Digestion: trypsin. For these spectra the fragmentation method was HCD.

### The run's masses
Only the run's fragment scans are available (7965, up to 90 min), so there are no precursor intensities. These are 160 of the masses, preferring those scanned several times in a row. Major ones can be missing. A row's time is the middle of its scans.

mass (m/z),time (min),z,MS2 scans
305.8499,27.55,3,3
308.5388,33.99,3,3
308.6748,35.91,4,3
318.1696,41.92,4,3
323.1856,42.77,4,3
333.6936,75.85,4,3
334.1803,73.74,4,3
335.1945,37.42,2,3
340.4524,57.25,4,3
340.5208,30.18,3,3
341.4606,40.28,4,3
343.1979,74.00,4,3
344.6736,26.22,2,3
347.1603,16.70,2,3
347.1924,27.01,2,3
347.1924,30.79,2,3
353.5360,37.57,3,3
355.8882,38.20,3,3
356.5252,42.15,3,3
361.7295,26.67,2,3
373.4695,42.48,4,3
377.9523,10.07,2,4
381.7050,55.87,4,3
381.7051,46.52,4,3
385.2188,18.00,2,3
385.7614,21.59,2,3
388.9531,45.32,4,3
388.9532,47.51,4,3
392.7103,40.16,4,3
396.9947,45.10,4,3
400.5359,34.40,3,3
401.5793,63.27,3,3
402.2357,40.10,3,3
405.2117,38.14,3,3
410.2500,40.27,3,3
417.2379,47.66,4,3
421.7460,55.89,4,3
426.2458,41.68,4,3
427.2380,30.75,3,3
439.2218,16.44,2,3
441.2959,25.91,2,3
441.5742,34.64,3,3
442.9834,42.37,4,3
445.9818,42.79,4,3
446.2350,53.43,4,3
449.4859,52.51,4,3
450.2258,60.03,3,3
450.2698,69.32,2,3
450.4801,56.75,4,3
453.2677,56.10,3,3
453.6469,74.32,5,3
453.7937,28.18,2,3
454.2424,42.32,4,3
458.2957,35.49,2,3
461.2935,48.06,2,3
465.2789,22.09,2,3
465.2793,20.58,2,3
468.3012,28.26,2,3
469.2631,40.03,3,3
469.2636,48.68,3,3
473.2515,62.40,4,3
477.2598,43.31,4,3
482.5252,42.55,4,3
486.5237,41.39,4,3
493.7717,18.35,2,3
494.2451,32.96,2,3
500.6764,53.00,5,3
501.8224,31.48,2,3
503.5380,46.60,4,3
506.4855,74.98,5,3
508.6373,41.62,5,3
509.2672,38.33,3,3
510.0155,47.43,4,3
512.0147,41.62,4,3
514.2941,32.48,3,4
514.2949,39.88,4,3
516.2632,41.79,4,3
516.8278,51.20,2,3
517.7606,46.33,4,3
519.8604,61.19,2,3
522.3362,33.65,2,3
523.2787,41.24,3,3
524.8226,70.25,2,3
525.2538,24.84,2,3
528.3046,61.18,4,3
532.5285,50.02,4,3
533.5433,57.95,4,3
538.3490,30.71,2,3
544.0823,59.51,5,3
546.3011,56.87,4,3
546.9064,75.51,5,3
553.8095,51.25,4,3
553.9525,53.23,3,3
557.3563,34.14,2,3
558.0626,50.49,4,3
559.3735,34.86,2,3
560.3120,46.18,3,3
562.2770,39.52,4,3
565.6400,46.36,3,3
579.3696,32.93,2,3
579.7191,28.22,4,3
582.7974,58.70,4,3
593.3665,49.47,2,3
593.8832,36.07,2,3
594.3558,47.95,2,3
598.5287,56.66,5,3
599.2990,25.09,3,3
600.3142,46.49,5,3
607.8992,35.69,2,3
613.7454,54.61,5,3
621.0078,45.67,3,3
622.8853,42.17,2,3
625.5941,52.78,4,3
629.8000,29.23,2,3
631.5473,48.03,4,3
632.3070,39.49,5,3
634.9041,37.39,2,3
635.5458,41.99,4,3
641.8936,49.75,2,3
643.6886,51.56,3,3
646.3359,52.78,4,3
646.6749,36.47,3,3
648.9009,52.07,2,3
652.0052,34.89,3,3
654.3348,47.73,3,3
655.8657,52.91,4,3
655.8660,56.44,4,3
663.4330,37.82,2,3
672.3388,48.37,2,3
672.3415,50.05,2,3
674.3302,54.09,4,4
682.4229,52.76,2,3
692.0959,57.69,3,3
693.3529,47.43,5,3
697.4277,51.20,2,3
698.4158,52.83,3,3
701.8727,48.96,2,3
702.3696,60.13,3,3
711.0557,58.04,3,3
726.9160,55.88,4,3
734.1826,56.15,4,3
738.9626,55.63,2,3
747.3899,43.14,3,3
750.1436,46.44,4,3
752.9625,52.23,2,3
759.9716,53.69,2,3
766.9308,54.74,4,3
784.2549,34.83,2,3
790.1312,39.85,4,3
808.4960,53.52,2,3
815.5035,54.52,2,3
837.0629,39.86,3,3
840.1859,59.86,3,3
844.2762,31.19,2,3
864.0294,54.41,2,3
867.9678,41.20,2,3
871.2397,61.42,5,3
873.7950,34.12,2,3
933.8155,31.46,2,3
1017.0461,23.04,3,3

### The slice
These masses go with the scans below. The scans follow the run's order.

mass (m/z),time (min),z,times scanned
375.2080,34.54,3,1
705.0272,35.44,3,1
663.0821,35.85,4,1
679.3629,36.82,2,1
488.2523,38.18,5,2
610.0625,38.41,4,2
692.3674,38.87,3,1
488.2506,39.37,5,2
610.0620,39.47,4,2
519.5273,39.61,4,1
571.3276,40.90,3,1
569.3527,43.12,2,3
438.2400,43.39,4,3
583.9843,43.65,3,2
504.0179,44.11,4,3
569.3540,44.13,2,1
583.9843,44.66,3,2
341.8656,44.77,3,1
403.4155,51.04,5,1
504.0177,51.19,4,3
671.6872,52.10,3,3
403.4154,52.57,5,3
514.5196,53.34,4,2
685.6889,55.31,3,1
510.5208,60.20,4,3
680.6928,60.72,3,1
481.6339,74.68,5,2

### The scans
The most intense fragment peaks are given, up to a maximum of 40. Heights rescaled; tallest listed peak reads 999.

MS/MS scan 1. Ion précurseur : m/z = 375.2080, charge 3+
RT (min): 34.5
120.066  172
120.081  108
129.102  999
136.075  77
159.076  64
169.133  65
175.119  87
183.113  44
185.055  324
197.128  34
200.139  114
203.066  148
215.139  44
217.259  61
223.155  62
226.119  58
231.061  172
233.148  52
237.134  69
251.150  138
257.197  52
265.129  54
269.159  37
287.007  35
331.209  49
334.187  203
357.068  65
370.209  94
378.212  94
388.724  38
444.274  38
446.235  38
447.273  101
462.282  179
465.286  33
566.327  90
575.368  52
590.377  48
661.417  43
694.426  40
Top hit: unknown

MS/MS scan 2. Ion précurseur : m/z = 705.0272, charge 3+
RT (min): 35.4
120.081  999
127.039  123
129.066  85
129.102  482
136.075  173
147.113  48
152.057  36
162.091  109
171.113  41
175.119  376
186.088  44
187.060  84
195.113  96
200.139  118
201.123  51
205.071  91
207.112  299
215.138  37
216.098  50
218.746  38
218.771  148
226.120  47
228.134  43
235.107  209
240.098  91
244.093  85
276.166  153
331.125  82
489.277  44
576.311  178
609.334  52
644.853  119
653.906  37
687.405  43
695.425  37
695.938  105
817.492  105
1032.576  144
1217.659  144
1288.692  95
Top hit: FSFSENIAGQSQLKSSVQR - 90%
Fragment annotation:
120.081 immonium F
129.066 internal-AG
175.119 y_1
186.088 internal-GQ
200.139 internal-NI-CO
207.112 a_2
216.098 internal-QS
228.134 internal-NI
235.107 b_2
244.093 internal-EN
331.125 internal-SEN
489.277 y_4
576.311 y_5
609.334 y_11++
644.853 y_12++
817.492 y_7
1032.576 y_9
1217.659 y_11
1288.692 y_12

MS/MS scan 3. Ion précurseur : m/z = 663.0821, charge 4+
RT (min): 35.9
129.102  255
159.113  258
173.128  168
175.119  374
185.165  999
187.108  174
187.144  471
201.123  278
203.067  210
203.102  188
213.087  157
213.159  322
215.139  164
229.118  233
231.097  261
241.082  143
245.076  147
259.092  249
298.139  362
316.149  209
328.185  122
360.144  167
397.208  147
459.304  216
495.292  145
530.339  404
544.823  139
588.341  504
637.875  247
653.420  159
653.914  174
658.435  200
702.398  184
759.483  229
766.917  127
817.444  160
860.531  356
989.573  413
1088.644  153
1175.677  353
Top hit: VIDSLDDEETEEVSVETTKAGVKR - 99%
Fragment annotation:
159.113 internal-VS-CO
173.128 internal-SL-CO
175.119 y_1
185.165 a_2
187.108 internal-VS
201.123 internal-SL
203.067 internal-DS
203.102 internal-TT
213.087 internal-ET-H2O
213.159 b_2
229.118 internal-ID
231.097 internal-ET
241.082 internal-EE-H2O
245.076 internal-DE
259.092 internal-EE
298.139 internal-IDS-H2O
316.149 internal-IDS
328.185 b_3
397.208 b_4-H2O
459.304 y_4
495.292 y_9++
530.339 y_5
544.823 y_10++
588.341 y_11++
637.875 y_12++
658.435 y_6
702.398 y_13++
759.483 y_7
766.917 y_14++
817.444 y_15++
860.531 y_8
989.573 y_9
1088.644 y_10
1175.677 y_11

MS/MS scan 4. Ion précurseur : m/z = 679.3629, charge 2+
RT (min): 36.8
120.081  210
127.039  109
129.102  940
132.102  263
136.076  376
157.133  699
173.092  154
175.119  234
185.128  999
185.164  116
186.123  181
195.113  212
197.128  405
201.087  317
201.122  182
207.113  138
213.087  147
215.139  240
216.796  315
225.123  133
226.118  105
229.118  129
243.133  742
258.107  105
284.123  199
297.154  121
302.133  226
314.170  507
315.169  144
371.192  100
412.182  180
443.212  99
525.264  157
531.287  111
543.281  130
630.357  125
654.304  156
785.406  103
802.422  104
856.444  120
Top hit: QPADIGAFIQAAR - 25%; alternatively other - 75%
Fragment annotation:
120.081 immonium F
175.119 y_1
226.118 b_2
297.154 b_3
412.182 b_4
525.264 b_5
531.287 y_10++

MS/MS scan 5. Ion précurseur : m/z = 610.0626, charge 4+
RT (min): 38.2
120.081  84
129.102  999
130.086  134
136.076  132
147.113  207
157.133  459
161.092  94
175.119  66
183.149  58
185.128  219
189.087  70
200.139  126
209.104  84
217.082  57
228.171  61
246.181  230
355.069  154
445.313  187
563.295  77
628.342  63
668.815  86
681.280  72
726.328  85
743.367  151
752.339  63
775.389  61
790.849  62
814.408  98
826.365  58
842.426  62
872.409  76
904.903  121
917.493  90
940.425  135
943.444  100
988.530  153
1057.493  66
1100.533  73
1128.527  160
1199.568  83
Top hit: LASLRAEADEANAHADELDAKVK - 90%
Fragment annotation:
129.102 y_1-H2O
130.086 y_1-NH3
147.113 y_1
157.133 a_2
185.128 b_2
228.171 y_2-H2O
246.181 y_2
445.313 y_4
563.295 y_10++
775.389 y_22+++
917.493 y_8
988.530 y_9

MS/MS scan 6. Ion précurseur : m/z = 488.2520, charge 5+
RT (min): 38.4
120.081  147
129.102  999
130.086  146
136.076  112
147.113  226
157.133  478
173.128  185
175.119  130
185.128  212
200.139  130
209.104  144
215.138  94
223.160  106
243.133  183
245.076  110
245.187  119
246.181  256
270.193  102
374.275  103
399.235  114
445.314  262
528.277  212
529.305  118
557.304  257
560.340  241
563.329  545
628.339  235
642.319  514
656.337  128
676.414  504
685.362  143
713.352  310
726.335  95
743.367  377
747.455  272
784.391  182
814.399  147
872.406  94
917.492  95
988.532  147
The same neutral mass as scan 5, at another charge and at about the same time. Shared peaks include that scan's b_2, y_1, y_2, y_4, y_8 and y_9.
Top hit: LASLRAEADEANAHADELDAKVK - 90%
Fragment annotation:
129.102 y_1-H2O
130.086 y_1-NH3
147.113 y_1
157.133 a_2
185.128 b_2
223.160 y_4++
246.181 y_2
374.275 y_3
445.314 y_4
560.340 y_5
917.492 y_8
988.532 y_9

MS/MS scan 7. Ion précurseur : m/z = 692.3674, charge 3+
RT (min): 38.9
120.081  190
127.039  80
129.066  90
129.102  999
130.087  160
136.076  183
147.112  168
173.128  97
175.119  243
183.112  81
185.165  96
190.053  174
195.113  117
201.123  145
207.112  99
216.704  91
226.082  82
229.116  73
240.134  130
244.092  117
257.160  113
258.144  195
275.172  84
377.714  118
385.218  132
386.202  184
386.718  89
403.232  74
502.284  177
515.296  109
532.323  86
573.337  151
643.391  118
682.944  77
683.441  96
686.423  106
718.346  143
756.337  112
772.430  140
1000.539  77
Top hit: GRLSTKEVENQM[Oxidation]LAVQQK - 99%
Fragment annotation:
129.102 y_1-H2O
130.087 y_1-NH3
147.112 y_1
257.160 y_2-H2O
258.144 y_2-NH3
275.172 y_2
377.714 b_7-H2O++
385.218 y_3-H2O
386.202 y_3-NH3
386.718 b_7++
403.232 y_3
515.296 b_5
573.337 y_5
643.391 b_6
686.423 y_6
772.430 b_7
1000.539 b_9

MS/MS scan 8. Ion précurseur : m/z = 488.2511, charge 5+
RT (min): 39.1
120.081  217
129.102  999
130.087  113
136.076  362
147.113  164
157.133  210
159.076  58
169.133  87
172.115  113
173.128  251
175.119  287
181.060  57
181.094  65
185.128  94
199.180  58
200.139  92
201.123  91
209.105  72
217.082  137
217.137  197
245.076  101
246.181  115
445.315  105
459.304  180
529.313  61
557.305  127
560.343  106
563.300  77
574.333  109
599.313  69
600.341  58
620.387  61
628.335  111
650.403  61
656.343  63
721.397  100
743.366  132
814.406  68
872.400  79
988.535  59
The same neutral mass as scan 5, in a different charge state. The peaks in common include scan 5's b_2, y_1, y_2, y_4, y_9 and y_10++.
Top hit: LASLRAEADEANAHADELDAKVK - 90%
Fragment annotation:
129.102 y_1-H2O
130.087 y_1-NH3
147.113 y_1
157.133 a_2
185.128 b_2
246.181 y_2
445.315 y_4
560.343 y_5
563.300 y_10++
988.535 y_9

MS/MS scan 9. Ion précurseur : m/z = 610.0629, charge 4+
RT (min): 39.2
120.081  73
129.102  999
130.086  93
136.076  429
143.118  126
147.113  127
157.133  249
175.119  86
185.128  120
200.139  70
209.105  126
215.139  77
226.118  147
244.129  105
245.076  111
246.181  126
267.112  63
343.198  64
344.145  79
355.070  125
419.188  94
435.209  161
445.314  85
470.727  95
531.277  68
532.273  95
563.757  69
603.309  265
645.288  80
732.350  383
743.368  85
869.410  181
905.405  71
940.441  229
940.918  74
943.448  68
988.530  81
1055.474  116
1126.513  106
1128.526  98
The same neutral mass as scan 6, at another charge. Shared peaks include scan 6's b_2, y_1, y_2, y_4 and y_9.
Top hit: LASLRAEADEANAHADELDAKVK - 60%; alternatively other - 40%
Fragment annotation:
129.102 y_1-H2O
130.086 y_1-NH3
147.113 y_1
157.133 a_2
185.128 b_2
246.181 y_2
445.314 y_4
940.441 y_18-NH3++
988.530 y_9

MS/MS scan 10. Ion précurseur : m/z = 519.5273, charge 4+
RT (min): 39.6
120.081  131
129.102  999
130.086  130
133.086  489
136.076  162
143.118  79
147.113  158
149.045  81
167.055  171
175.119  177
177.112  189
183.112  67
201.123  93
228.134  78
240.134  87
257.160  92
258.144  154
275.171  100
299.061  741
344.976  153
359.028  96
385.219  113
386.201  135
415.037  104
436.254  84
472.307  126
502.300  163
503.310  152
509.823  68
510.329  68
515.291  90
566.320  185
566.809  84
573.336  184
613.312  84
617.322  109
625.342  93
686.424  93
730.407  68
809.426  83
The same neutral mass as scan 7, at another charge. Recurring here: that scan's b_5, y_1, y_2, y_5 and y_6.
Top hit: GRLSTKEVENQM[Oxidation]LAVQQK - 90%
Fragment annotation:
129.102 y_1-H2O
130.086 y_1-NH3
147.113 y_1
257.160 y_2-H2O
258.144 b_7+++
275.171 y_2
385.219 y_3-H2O
386.201 y_3-NH3
436.254 b_8++
502.300 y_4
515.291 b_5
573.336 y_5
613.312 b_11-NH3++
686.424 y_6

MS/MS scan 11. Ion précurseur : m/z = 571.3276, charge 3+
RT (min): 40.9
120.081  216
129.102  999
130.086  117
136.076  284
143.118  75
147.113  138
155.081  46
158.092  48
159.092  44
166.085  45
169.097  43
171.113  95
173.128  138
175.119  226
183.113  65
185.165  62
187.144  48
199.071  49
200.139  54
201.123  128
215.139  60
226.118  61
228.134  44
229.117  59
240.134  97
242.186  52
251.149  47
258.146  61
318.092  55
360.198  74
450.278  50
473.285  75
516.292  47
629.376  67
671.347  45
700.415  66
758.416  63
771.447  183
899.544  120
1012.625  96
Top hit: LGSDDLVIKAQVLAGGR - 99%
Fragment annotation:
143.118 a_2
158.092 y_1-NH3
171.113 b_2
175.119 y_1
240.134 b_3-H2O
258.146 b_3
318.092 internal-SDD
360.198 y_4
450.278 y_9++
473.285 y_5
700.415 y_7
771.447 y_8
899.544 y_9
1012.625 y_10

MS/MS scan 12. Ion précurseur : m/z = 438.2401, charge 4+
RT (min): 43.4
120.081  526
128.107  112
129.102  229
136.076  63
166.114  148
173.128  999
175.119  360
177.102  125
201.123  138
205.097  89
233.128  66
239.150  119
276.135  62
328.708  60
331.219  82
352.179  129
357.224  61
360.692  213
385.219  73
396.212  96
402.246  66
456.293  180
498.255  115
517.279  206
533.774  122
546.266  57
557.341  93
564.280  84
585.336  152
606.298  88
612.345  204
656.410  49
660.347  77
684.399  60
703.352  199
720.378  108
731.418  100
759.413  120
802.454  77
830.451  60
Top hit: SIVREVAGFAPYERR - 99%
Fragment annotation:
120.081 immonium F
136.076 immonium Y
166.114 y_2++
173.128 a_2
175.119 y_1
177.102 internal-GF-CO
201.123 b_2
205.097 internal-GF
276.135 internal-AGF
331.219 y_2
352.179 y_5-NH3++
360.692 y_5++
385.219 internal-VRE
396.212 y_6++
456.293 b_4
498.255 y_8++
517.279 y_13+++
533.774 y_9++
546.266 internal-PYER
557.341 a_5
585.336 b_5
606.298 y_4-NH3
656.410 a_6
684.399 b_6
703.352 y_5-NH3
720.378 y_5

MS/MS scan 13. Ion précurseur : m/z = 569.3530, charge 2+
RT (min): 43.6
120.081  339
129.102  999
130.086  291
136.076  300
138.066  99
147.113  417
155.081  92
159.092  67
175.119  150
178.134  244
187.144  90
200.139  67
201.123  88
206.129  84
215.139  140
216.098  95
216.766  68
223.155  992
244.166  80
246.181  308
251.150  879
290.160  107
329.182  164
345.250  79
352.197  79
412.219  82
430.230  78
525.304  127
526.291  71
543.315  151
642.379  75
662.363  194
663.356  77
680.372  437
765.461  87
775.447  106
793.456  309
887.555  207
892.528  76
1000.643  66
Top hit: HLTLTNLVVK - 99%
Fragment annotation:
129.102 y_1-H2O
130.086 y_1-NH3
147.113 y_1
187.144 internal-LT-CO
215.139 internal-LT
216.098 internal-TN
223.155 a_2
246.181 y_2
251.150 b_2
329.182 internal-LTN
345.250 y_3
352.197 b_3
430.230 internal-TLTN
662.363 b_6-H2O
680.372 b_6
765.461 a_7
775.447 b_7-H2O
793.456 b_7
887.555 y_8
892.528 b_8
1000.643 y_9

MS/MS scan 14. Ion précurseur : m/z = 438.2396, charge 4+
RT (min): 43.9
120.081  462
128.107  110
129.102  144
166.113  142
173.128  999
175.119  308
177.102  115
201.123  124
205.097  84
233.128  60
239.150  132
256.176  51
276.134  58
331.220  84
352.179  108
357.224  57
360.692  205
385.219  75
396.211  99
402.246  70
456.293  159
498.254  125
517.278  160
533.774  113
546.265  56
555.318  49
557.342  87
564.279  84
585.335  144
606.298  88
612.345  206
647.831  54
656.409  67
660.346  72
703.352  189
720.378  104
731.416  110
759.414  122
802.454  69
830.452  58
The same precursor as scan 12. The peaks in common include that scan's y_2, y_2++, y_5, y_5++, y_6++, y_8++, y_9++ and y_13+++.
Top hit: SIVREVAGFAPYERR - 99%
Fragment annotation:
120.081 immonium F
166.113 y_2++
173.128 a_2
175.119 y_1
177.102 internal-GF-CO
201.123 b_2
205.097 internal-GF
256.176 internal-VR
276.134 internal-AGF
331.220 y_2
352.179 y_5-NH3++
360.692 y_5++
385.219 internal-VRE
396.211 y_6++
456.293 b_4
498.254 y_8++
517.278 y_13+++
533.774 y_9++
546.265 internal-PYER
557.342 a_5
585.335 b_5
606.298 y_4-NH3
647.831 y_11++
703.352 y_5-NH3
720.378 y_5

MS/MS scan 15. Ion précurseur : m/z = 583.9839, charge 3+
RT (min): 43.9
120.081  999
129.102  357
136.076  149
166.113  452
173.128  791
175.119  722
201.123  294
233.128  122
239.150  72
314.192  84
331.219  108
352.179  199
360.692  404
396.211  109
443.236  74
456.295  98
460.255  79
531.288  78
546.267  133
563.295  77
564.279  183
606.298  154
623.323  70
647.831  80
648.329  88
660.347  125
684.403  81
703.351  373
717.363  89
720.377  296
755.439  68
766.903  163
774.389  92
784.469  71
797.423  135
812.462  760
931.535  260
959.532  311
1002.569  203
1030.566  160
The same neutral mass as scan 14, in a different charge state and at about the same time. Shared peaks include scan 14's b_4, y_1, y_2, y_2++, y_5, y_5++, y_6++ and y_11++.
Top hit: SIVREVAGFAPYERR - 99%
Fragment annotation:
120.081 immonium F
136.076 immonium Y
166.113 y_2++
173.128 a_2
175.119 y_1
201.123 b_2
314.192 y_2-NH3
331.219 y_2
352.179 y_5-NH3++
360.692 y_5++
396.211 y_6++
443.236 y_3-NH3
456.295 b_4
546.267 internal-PYER
606.298 y_4-NH3
623.323 y_4
647.831 y_11++
648.329 y_11++ iso1
684.403 b_6
703.351 y_5-NH3
717.363 y_12-NH3++
720.377 y_5
755.439 b_7
766.903 y_13-NH3++
774.389 y_6-NH3
784.469 a_8
812.462 b_8
931.535 a_9
959.532 b_9
1002.569 a_10
1030.566 b_10

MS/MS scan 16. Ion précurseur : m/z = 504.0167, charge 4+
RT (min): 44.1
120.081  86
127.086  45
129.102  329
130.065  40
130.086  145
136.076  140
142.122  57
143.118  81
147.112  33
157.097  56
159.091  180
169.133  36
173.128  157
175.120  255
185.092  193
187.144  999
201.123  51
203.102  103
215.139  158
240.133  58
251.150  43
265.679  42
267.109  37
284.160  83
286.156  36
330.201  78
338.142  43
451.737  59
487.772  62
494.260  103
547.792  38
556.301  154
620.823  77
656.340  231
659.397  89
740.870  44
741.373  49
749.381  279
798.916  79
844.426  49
Top hit: TLTTVWAEHLSDEAKRR - 99%
Fragment annotation:
159.091 immonium W
173.128 internal-TV-CO
175.120 y_1
185.092 internal-TT-H2O
187.144 a_2
201.123 internal-TV
203.102 internal-TT
215.139 b_2
251.150 internal-HL
265.679 y_4++
267.109 internal-EH
286.156 internal-VW
330.201 y_5++
487.772 y_8++
547.792 y_9-NH3++
556.301 y_9++
620.823 y_10++
656.340 y_11++
659.397 y_5
740.870 y_12-NH3++
741.373 y_12-NH3++ iso1
749.381 y_12++
798.916 y_13++
844.426 y_7-NH3

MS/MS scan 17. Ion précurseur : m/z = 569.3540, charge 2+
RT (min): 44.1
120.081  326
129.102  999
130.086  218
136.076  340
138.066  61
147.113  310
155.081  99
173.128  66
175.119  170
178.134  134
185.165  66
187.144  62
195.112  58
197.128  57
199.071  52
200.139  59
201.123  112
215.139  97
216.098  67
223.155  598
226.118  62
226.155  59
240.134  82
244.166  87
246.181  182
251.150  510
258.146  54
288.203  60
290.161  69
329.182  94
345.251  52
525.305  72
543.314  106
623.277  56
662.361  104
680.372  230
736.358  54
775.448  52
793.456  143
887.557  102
The same precursor as scan 13. The peaks in common include that scan's b_2, b_6, b_7, y_1, y_2, y_3 and y_8.
Top hit: HLTLTNLVVK - 99%
Fragment annotation:
129.102 y_1-H2O
130.086 y_1-NH3
147.113 y_1
187.144 internal-LT-CO
197.128 internal-LT-H2O
215.139 internal-LT
216.098 internal-TN
223.155 a_2
246.181 y_2
251.150 b_2
329.182 internal-LTN
345.251 y_3
662.361 b_6-H2O
680.372 b_6
775.448 b_7-H2O
793.456 b_7
887.557 y_8

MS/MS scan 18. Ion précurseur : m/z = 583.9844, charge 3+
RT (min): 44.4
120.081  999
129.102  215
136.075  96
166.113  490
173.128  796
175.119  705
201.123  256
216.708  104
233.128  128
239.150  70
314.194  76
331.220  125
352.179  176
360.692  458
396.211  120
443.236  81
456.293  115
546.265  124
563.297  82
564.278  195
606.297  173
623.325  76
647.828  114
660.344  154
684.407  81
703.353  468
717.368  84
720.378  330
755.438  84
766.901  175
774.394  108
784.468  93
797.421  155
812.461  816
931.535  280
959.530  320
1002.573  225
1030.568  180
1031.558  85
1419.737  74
The same neutral mass as scan 12, in a different charge state. Recurring here: scan 12's b_4, b_6, y_1, y_2, y_2++, y_5, y_5++ and y_6++.
Top hit: SIVREVAGFAPYERR - 99%
Fragment annotation:
120.081 immonium F
136.075 immonium Y
166.113 y_2++
173.128 a_2
175.119 y_1
201.123 b_2
314.194 y_2-NH3
331.220 y_2
352.179 y_5-NH3++
360.692 y_5++
396.211 y_6++
443.236 y_3-NH3
456.293 b_4
546.265 internal-PYER
606.297 y_4-NH3
623.325 y_4
647.828 y_11++
684.407 b_6
703.353 y_5-NH3
717.368 y_12-NH3++
720.378 y_5
755.438 b_7
766.901 y_13-NH3++
774.394 y_6-NH3
784.468 a_8
812.461 b_8
931.535 a_9
959.530 b_9
1002.573 a_10
1030.568 b_10
1419.737 b_13

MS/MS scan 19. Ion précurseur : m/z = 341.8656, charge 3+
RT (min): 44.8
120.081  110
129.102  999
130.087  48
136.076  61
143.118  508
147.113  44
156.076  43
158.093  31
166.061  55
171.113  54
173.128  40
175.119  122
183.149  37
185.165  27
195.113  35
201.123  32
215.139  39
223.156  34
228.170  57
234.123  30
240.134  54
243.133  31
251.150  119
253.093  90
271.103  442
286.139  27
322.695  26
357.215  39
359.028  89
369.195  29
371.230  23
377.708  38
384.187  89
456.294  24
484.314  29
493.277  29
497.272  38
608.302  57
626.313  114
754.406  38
Top hit: GLVKEIIHD - 99%
Fragment annotation:
143.118 a_2
171.113 b_2
215.139 internal-EI-CO
223.156 internal-IH-CO
228.170 internal-VK
240.134 y_4-H2O++
243.133 internal-EI
251.150 internal-IH
253.093 y_2-H2O
271.103 y_2
357.215 internal-VKE
369.195 y_6-NH3++
371.230 internal-KEI
377.708 y_6++
384.187 y_3
484.314 internal-KEII
493.277 internal-EIIH
497.272 y_4
608.302 y_5-H2O
626.313 y_5
754.406 y_6

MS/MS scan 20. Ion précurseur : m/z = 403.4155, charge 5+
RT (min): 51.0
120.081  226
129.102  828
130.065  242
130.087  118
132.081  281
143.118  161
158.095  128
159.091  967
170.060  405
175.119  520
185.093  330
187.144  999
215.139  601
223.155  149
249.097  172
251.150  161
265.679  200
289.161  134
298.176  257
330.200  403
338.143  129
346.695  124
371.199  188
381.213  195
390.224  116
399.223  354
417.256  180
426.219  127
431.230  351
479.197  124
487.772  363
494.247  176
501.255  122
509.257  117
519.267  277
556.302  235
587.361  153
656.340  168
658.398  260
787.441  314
Same neutral mass as scan 16, at another charge, but 7 min later. Shared peaks include that scan's b_2, y_1, y_4++, y_5++, y_8++, y_9++ and y_11++.
Top hit: TLTTVWAEHLSDEAKRR - 99%
Fragment annotation:
159.091 immonium W
175.119 y_1
187.144 a_2
215.139 b_2
223.155 internal-HL-CO
251.150 internal-HL
265.679 y_4++
298.176 b_3-H2O
330.200 y_5++
338.143 internal-AEH
371.199 y_9+++
399.223 b_4-H2O
431.230 y_7++
487.772 y_8++
556.302 y_9++
656.340 y_11++

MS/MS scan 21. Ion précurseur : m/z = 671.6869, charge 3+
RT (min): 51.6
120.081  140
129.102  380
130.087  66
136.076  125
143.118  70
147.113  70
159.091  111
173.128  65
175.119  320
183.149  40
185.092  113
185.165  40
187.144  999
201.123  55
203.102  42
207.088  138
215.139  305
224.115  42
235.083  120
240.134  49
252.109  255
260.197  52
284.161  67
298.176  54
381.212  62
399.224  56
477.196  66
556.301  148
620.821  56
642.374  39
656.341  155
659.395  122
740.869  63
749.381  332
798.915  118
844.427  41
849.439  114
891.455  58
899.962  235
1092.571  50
Same neutral mass as scan 16, at another charge, but 7 min later. Shared peaks include scan 16's b_2, y_1, y_5, y_9++, y_10++, y_11++, y_12++ and y_13++.
Top hit: TLTTVWAEHLSDEAKRR - 99%
Fragment annotation:
159.091 immonium W
173.128 internal-TV-CO
175.119 y_1
185.092 internal-TT-H2O
187.144 a_2
201.123 internal-TV
203.102 internal-TT
215.139 b_2
298.176 b_3-H2O
399.224 b_4-H2O
556.301 y_9++
620.821 y_10++
642.374 y_5-NH3
656.341 y_11++
659.395 y_5
740.869 y_12-NH3++
749.381 y_12++
798.915 y_13++
844.427 y_7-NH3
849.439 y_14++
891.455 y_15-NH3++
899.962 y_15++

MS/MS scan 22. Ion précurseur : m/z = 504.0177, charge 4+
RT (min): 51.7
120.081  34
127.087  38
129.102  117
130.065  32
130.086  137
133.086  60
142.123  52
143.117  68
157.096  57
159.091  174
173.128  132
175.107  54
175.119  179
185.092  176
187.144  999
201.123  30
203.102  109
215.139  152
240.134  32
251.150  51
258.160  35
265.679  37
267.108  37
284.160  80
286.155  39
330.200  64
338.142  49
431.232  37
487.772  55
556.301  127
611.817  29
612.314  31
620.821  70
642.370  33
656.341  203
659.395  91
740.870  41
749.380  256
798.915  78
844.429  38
Same neutral mass as scan 20, at another charge. The peaks in common include that scan's b_2, y_1, y_4++, y_5++, y_7++, y_8++, y_9++ and y_11++.
Top hit: TLTTVWAEHLSDEAKRR - 99%
Fragment annotation:
159.091 immonium W
173.128 internal-TV-CO
175.107 internal-TT-CO
175.119 y_1
185.092 internal-TT-H2O
187.144 a_2
201.123 internal-TV
203.102 internal-TT
215.139 b_2
251.150 internal-HL
258.160 internal-VW-CO
265.679 y_4++
267.108 internal-EH
286.155 internal-VW
330.200 y_5++
431.232 y_7++
487.772 y_8++
556.301 y_9++
611.817 y_10-H2O++
612.314 y_10-NH3++
620.821 y_10++
642.370 y_5-NH3
656.341 y_11++
659.395 y_5
740.870 y_12-NH3++
749.380 y_12++
798.915 y_13++
844.429 y_7-NH3

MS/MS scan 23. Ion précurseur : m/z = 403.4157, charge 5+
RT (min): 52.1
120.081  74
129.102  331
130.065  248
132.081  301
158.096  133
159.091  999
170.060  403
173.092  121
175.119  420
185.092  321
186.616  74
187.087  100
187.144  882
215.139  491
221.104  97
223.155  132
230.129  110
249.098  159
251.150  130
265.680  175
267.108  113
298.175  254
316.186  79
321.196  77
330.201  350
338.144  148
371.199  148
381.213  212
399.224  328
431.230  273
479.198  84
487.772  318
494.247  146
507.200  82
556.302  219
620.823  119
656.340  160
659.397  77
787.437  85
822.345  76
The same neutral mass as scan 22, at another charge and at about the same time. Recurring here: that scan's y_4++, y_5, y_5++, y_7++, y_8++, y_9++, y_10++ and y_11++.
Top hit: TLTTVWAEHLSDEAKRR - 99%
Fragment annotation:
159.091 immonium W
175.119 y_1
187.144 a_2
215.139 b_2
223.155 internal-HL-CO
249.098 internal-EH-H2O
251.150 internal-HL
265.680 y_4++
267.108 internal-EH
298.175 b_3-H2O
316.186 b_3
321.196 y_5-H2O++
330.201 y_5++
338.144 internal-AEH
371.199 y_9+++
399.224 b_4-H2O
431.230 y_7++
487.772 y_8++
556.302 y_9++
620.823 y_10++
656.340 y_11++
659.397 y_5

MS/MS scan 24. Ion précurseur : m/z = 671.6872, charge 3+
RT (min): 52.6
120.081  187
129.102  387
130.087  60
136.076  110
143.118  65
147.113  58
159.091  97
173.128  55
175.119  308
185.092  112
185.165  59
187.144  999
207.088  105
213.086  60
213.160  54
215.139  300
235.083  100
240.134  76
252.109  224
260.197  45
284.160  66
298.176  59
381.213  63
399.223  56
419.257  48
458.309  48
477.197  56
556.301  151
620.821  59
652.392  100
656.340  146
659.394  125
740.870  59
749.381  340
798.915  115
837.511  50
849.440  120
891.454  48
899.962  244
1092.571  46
Same precursor as scan 21. Recurring here: that scan's y_5, y_9++, y_10++, y_11++, y_12++, y_13++, y_14++ and y_15++.
Top hit: TLTTVWAEHLSDEAKRR - 99%
Fragment annotation:
159.091 immonium W
175.119 y_1
187.144 a_2
215.139 b_2
298.176 b_3-H2O
399.223 b_4-H2O
556.301 y_9++
620.821 y_10++
656.340 y_11++
659.394 y_5
740.870 y_12-NH3++
749.381 y_12++
798.915 y_13++
849.440 y_14++
891.454 y_15-NH3++
899.962 y_15++

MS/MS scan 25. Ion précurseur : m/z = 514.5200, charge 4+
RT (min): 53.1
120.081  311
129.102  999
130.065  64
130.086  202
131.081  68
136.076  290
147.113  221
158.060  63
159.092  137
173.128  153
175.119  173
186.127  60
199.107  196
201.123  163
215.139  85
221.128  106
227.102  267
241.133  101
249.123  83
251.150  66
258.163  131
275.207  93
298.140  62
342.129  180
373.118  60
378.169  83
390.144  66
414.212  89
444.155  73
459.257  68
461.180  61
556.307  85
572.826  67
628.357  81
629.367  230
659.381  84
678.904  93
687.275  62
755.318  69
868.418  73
Top hit: ANGM[Oxidation]APEIPEDLYHLIKK - 90%
Fragment annotation:
129.102 y_1-H2O
130.086 y_1-NH3
136.076 immonium Y
147.113 y_1
275.207 y_2
298.140 internal-APE
342.129 internal-PED
373.118 b_4-NH3
390.144 b_4
414.212 internal-LYH
444.155 b_5-NH3
461.180 b_5
628.357 y_10++
687.275 b_7

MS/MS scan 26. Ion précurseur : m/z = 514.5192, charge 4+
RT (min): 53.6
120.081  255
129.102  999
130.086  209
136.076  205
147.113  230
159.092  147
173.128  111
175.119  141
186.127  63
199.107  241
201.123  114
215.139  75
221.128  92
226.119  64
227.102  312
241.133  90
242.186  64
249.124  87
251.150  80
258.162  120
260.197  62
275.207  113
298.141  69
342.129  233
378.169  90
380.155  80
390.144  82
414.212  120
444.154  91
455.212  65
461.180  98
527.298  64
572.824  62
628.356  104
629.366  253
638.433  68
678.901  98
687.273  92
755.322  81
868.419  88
The same precursor as scan 25. Recurring here: scan 25's b_4, b_5, b_7, y_1, y_2 and y_10++.
Top hit: ANGM[Oxidation]APEIPEDLYHLIKK - 90%
Fragment annotation:
129.102 y_1-H2O
130.086 y_1-NH3
136.076 immonium Y
147.113 y_1
275.207 y_2
298.141 internal-APE
342.129 internal-PED
390.144 b_4
414.212 internal-LYH
444.154 b_5-NH3
455.212 internal-IPED
461.180 b_5
527.298 internal-LYHL
628.356 y_10++
638.433 y_5
687.273 b_7

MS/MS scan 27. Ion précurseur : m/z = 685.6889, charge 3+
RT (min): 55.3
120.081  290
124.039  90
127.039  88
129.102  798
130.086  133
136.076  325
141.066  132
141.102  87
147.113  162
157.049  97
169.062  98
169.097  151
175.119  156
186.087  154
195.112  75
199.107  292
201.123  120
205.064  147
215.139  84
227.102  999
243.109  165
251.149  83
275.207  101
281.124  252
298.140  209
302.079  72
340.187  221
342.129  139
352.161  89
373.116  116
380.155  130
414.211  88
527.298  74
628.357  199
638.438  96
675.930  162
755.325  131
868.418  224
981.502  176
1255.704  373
Same neutral mass as scan 26, in a different charge state, but 2 min later. The peaks in common include that scan's y_1, y_2, y_5 and y_10++.
Top hit: ANGM[Oxidation]APEIPEDLYHLIKK - 90%
Fragment annotation:
129.102 y_1-H2O
130.086 y_1-NH3
136.076 immonium Y
147.113 y_1
169.062 b_2-NH3
186.087 b_2
243.109 b_3
275.207 y_2
298.140 internal-APE
340.187 internal-PEI
342.129 internal-PED
373.116 b_4-NH3
414.211 internal-LYH
527.298 internal-LYHL
628.357 y_10++
638.438 y_5
1255.704 y_10

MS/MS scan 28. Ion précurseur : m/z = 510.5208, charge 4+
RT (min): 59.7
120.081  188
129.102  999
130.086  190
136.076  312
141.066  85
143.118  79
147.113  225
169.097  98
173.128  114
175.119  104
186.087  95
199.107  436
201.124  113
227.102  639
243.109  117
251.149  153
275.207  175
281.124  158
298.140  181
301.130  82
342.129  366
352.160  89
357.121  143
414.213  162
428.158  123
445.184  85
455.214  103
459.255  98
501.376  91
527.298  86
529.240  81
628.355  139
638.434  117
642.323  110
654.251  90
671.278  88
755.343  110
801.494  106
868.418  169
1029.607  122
Compared with scan 27, this peptide measures about 15.99 Da lighter. The peaks in common include that scan's b_2, b_3, y_1, y_2, y_5 and y_10++.
Top hit: ANGMAPEIPEDLYHLIKK - 99%
Fragment annotation:
129.102 y_1-H2O
130.086 y_1-NH3
136.076 immonium Y
147.113 y_1
186.087 b_2
243.109 b_3
275.207 y_2
298.140 internal-APE
342.129 internal-PED
357.121 b_4-NH3
414.213 internal-LYH
428.158 b_5-NH3
445.184 b_5
455.214 internal-IPED
501.376 y_4
527.298 internal-LYHL
529.240 internal-DLYH
628.355 y_10++
638.434 y_5
654.251 b_7-NH3
671.278 b_7
801.494 y_6
1029.607 y_8

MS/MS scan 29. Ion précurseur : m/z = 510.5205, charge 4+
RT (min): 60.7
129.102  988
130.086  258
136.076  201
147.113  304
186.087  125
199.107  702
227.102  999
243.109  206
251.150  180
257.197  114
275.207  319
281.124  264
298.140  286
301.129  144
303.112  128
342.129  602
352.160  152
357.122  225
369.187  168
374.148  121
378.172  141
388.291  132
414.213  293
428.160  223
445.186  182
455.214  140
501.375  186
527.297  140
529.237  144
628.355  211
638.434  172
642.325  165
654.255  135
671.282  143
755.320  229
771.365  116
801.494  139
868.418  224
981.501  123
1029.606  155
The same precursor as scan 28. The peaks in common include that scan's b_7, y_1, y_2, y_4, y_5, y_6, y_8 and y_10++.
Top hit: ANGMAPEIPEDLYHLIKK - 99%
Fragment annotation:
129.102 y_1-H2O
130.086 y_1-NH3
136.076 immonium Y
147.113 y_1
186.087 b_2
243.109 b_3
257.197 y_2-H2O
275.207 y_2
298.140 internal-APE
303.112 internal-NGM
342.129 internal-PED
357.122 b_4-NH3
374.148 b_4
388.291 y_3
414.213 internal-LYH
428.160 b_5-NH3
445.186 b_5
455.214 internal-IPED
501.375 y_4
527.297 internal-LYHL
529.237 internal-DLYH
628.355 y_10++
638.434 y_5
654.255 b_7-NH3
671.282 b_7
801.494 y_6
1029.606 y_8

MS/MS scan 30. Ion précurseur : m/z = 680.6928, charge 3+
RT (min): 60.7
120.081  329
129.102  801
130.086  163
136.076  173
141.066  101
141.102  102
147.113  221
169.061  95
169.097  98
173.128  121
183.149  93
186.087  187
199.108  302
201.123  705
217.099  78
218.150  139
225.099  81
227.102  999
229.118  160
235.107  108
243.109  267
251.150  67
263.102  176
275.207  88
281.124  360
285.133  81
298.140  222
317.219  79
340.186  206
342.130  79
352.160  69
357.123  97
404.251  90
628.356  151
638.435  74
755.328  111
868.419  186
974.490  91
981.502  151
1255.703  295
Top hit: ANGMAPEIPEDLYHLIKK at M+1 - 90%
Fragment annotation:
129.102 y_1-H2O
130.086 y_1-NH3
136.076 immonium Y
147.113 y_1
169.061 b_2-NH3
186.087 b_2
225.099 b_3-H2O
243.109 b_3
275.207 y_2
298.140 internal-APE
340.186 internal-PEI
342.130 internal-PED
357.123 b_4-NH3
628.356 y_10++
638.435 y_5
1255.703 y_10

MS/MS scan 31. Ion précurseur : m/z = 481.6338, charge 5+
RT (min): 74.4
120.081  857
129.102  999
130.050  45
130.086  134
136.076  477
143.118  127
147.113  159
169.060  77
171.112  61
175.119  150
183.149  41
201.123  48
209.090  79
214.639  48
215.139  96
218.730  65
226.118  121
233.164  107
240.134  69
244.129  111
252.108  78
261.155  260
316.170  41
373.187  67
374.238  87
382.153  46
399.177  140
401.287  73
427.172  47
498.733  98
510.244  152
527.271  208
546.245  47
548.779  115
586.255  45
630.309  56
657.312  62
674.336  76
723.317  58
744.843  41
Top hit: KFNHFIEGGDYGNREEHINK - 90%
Fragment annotation:
120.081 immonium F
129.102 y_1-H2O
130.086 y_1-NH3
136.076 immonium Y
147.113 y_1
244.129 y_2-NH3
252.108 internal-NH
261.155 y_2
373.187 b_3-NH3
374.238 y_3
399.177 internal-FNH
510.244 b_4-NH3
527.271 b_4
546.245 internal-FNHF
548.779 y_9++
630.309 y_10++
657.312 b_5-NH3
674.336 b_5
744.843 y_13++

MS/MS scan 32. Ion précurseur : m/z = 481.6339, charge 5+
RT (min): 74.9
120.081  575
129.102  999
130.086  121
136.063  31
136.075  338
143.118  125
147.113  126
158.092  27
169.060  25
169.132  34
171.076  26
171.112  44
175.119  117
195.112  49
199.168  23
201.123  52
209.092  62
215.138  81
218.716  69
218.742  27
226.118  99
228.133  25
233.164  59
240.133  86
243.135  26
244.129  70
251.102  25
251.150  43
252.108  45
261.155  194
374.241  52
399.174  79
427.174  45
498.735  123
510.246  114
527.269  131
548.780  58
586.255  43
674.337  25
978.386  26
Same precursor as scan 31. Shared peaks include that scan's b_4, b_5, y_1, y_2, y_3 and y_9++.
Top hit: KFNHFIEGGDYGNREEHINK - 90%
Fragment annotation:
120.081 immonium F
129.102 y_1-H2O
130.086 y_1-NH3
136.075 immonium Y
147.113 y_1
215.138 internal-IE-CO
228.133 internal-IN
243.135 internal-IE
244.129 y_2-NH3
251.150 internal-HI
252.108 internal-NH
261.155 y_2
374.241 y_3
399.174 internal-FNH
510.246 b_4-NH3
527.269 b_4
548.780 y_9++
674.337 b_5

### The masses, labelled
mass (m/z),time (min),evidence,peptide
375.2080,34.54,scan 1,not assigned
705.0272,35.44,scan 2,FSFSENIAGQSQLKSSVQR
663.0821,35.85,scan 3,VIDSLDDEETEEVSVETTKAGVKR
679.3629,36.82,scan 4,QPADIGAFIQAAR (only a guess)
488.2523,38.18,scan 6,LASLRAEADEANAHADELDAKVK
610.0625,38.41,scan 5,LASLRAEADEANAHADELDAKVK
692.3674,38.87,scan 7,GRLSTKEVENQM[Oxidation]LAVQQK
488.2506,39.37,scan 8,LASLRAEADEANAHADELDAKVK
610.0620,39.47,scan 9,LASLRAEADEANAHADELDAKVK (uncertain)
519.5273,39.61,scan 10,GRLSTKEVENQM[Oxidation]LAVQQK
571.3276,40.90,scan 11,LGSDDLVIKAQVLAGGR
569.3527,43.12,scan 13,HLTLTNLVVK
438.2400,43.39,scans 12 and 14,SIVREVAGFAPYERR
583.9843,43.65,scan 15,SIVREVAGFAPYERR
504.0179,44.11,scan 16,TLTTVWAEHLSDEAKRR
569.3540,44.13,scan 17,HLTLTNLVVK
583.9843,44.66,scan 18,SIVREVAGFAPYERR
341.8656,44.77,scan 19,GLVKEIIHD
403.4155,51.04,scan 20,TLTTVWAEHLSDEAKRR
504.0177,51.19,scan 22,TLTTVWAEHLSDEAKRR
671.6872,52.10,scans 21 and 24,TLTTVWAEHLSDEAKRR
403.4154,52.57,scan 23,TLTTVWAEHLSDEAKRR
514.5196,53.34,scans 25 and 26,ANGM[Oxidation]APEIPEDLYHLIKK
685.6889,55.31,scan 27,ANGM[Oxidation]APEIPEDLYHLIKK
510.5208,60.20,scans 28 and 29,ANGMAPEIPEDLYHLIKK
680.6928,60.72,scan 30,ANGMAPEIPEDLYHLIKK at M+1
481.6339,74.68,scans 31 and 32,KFNHFIEGGDYGNREEHINK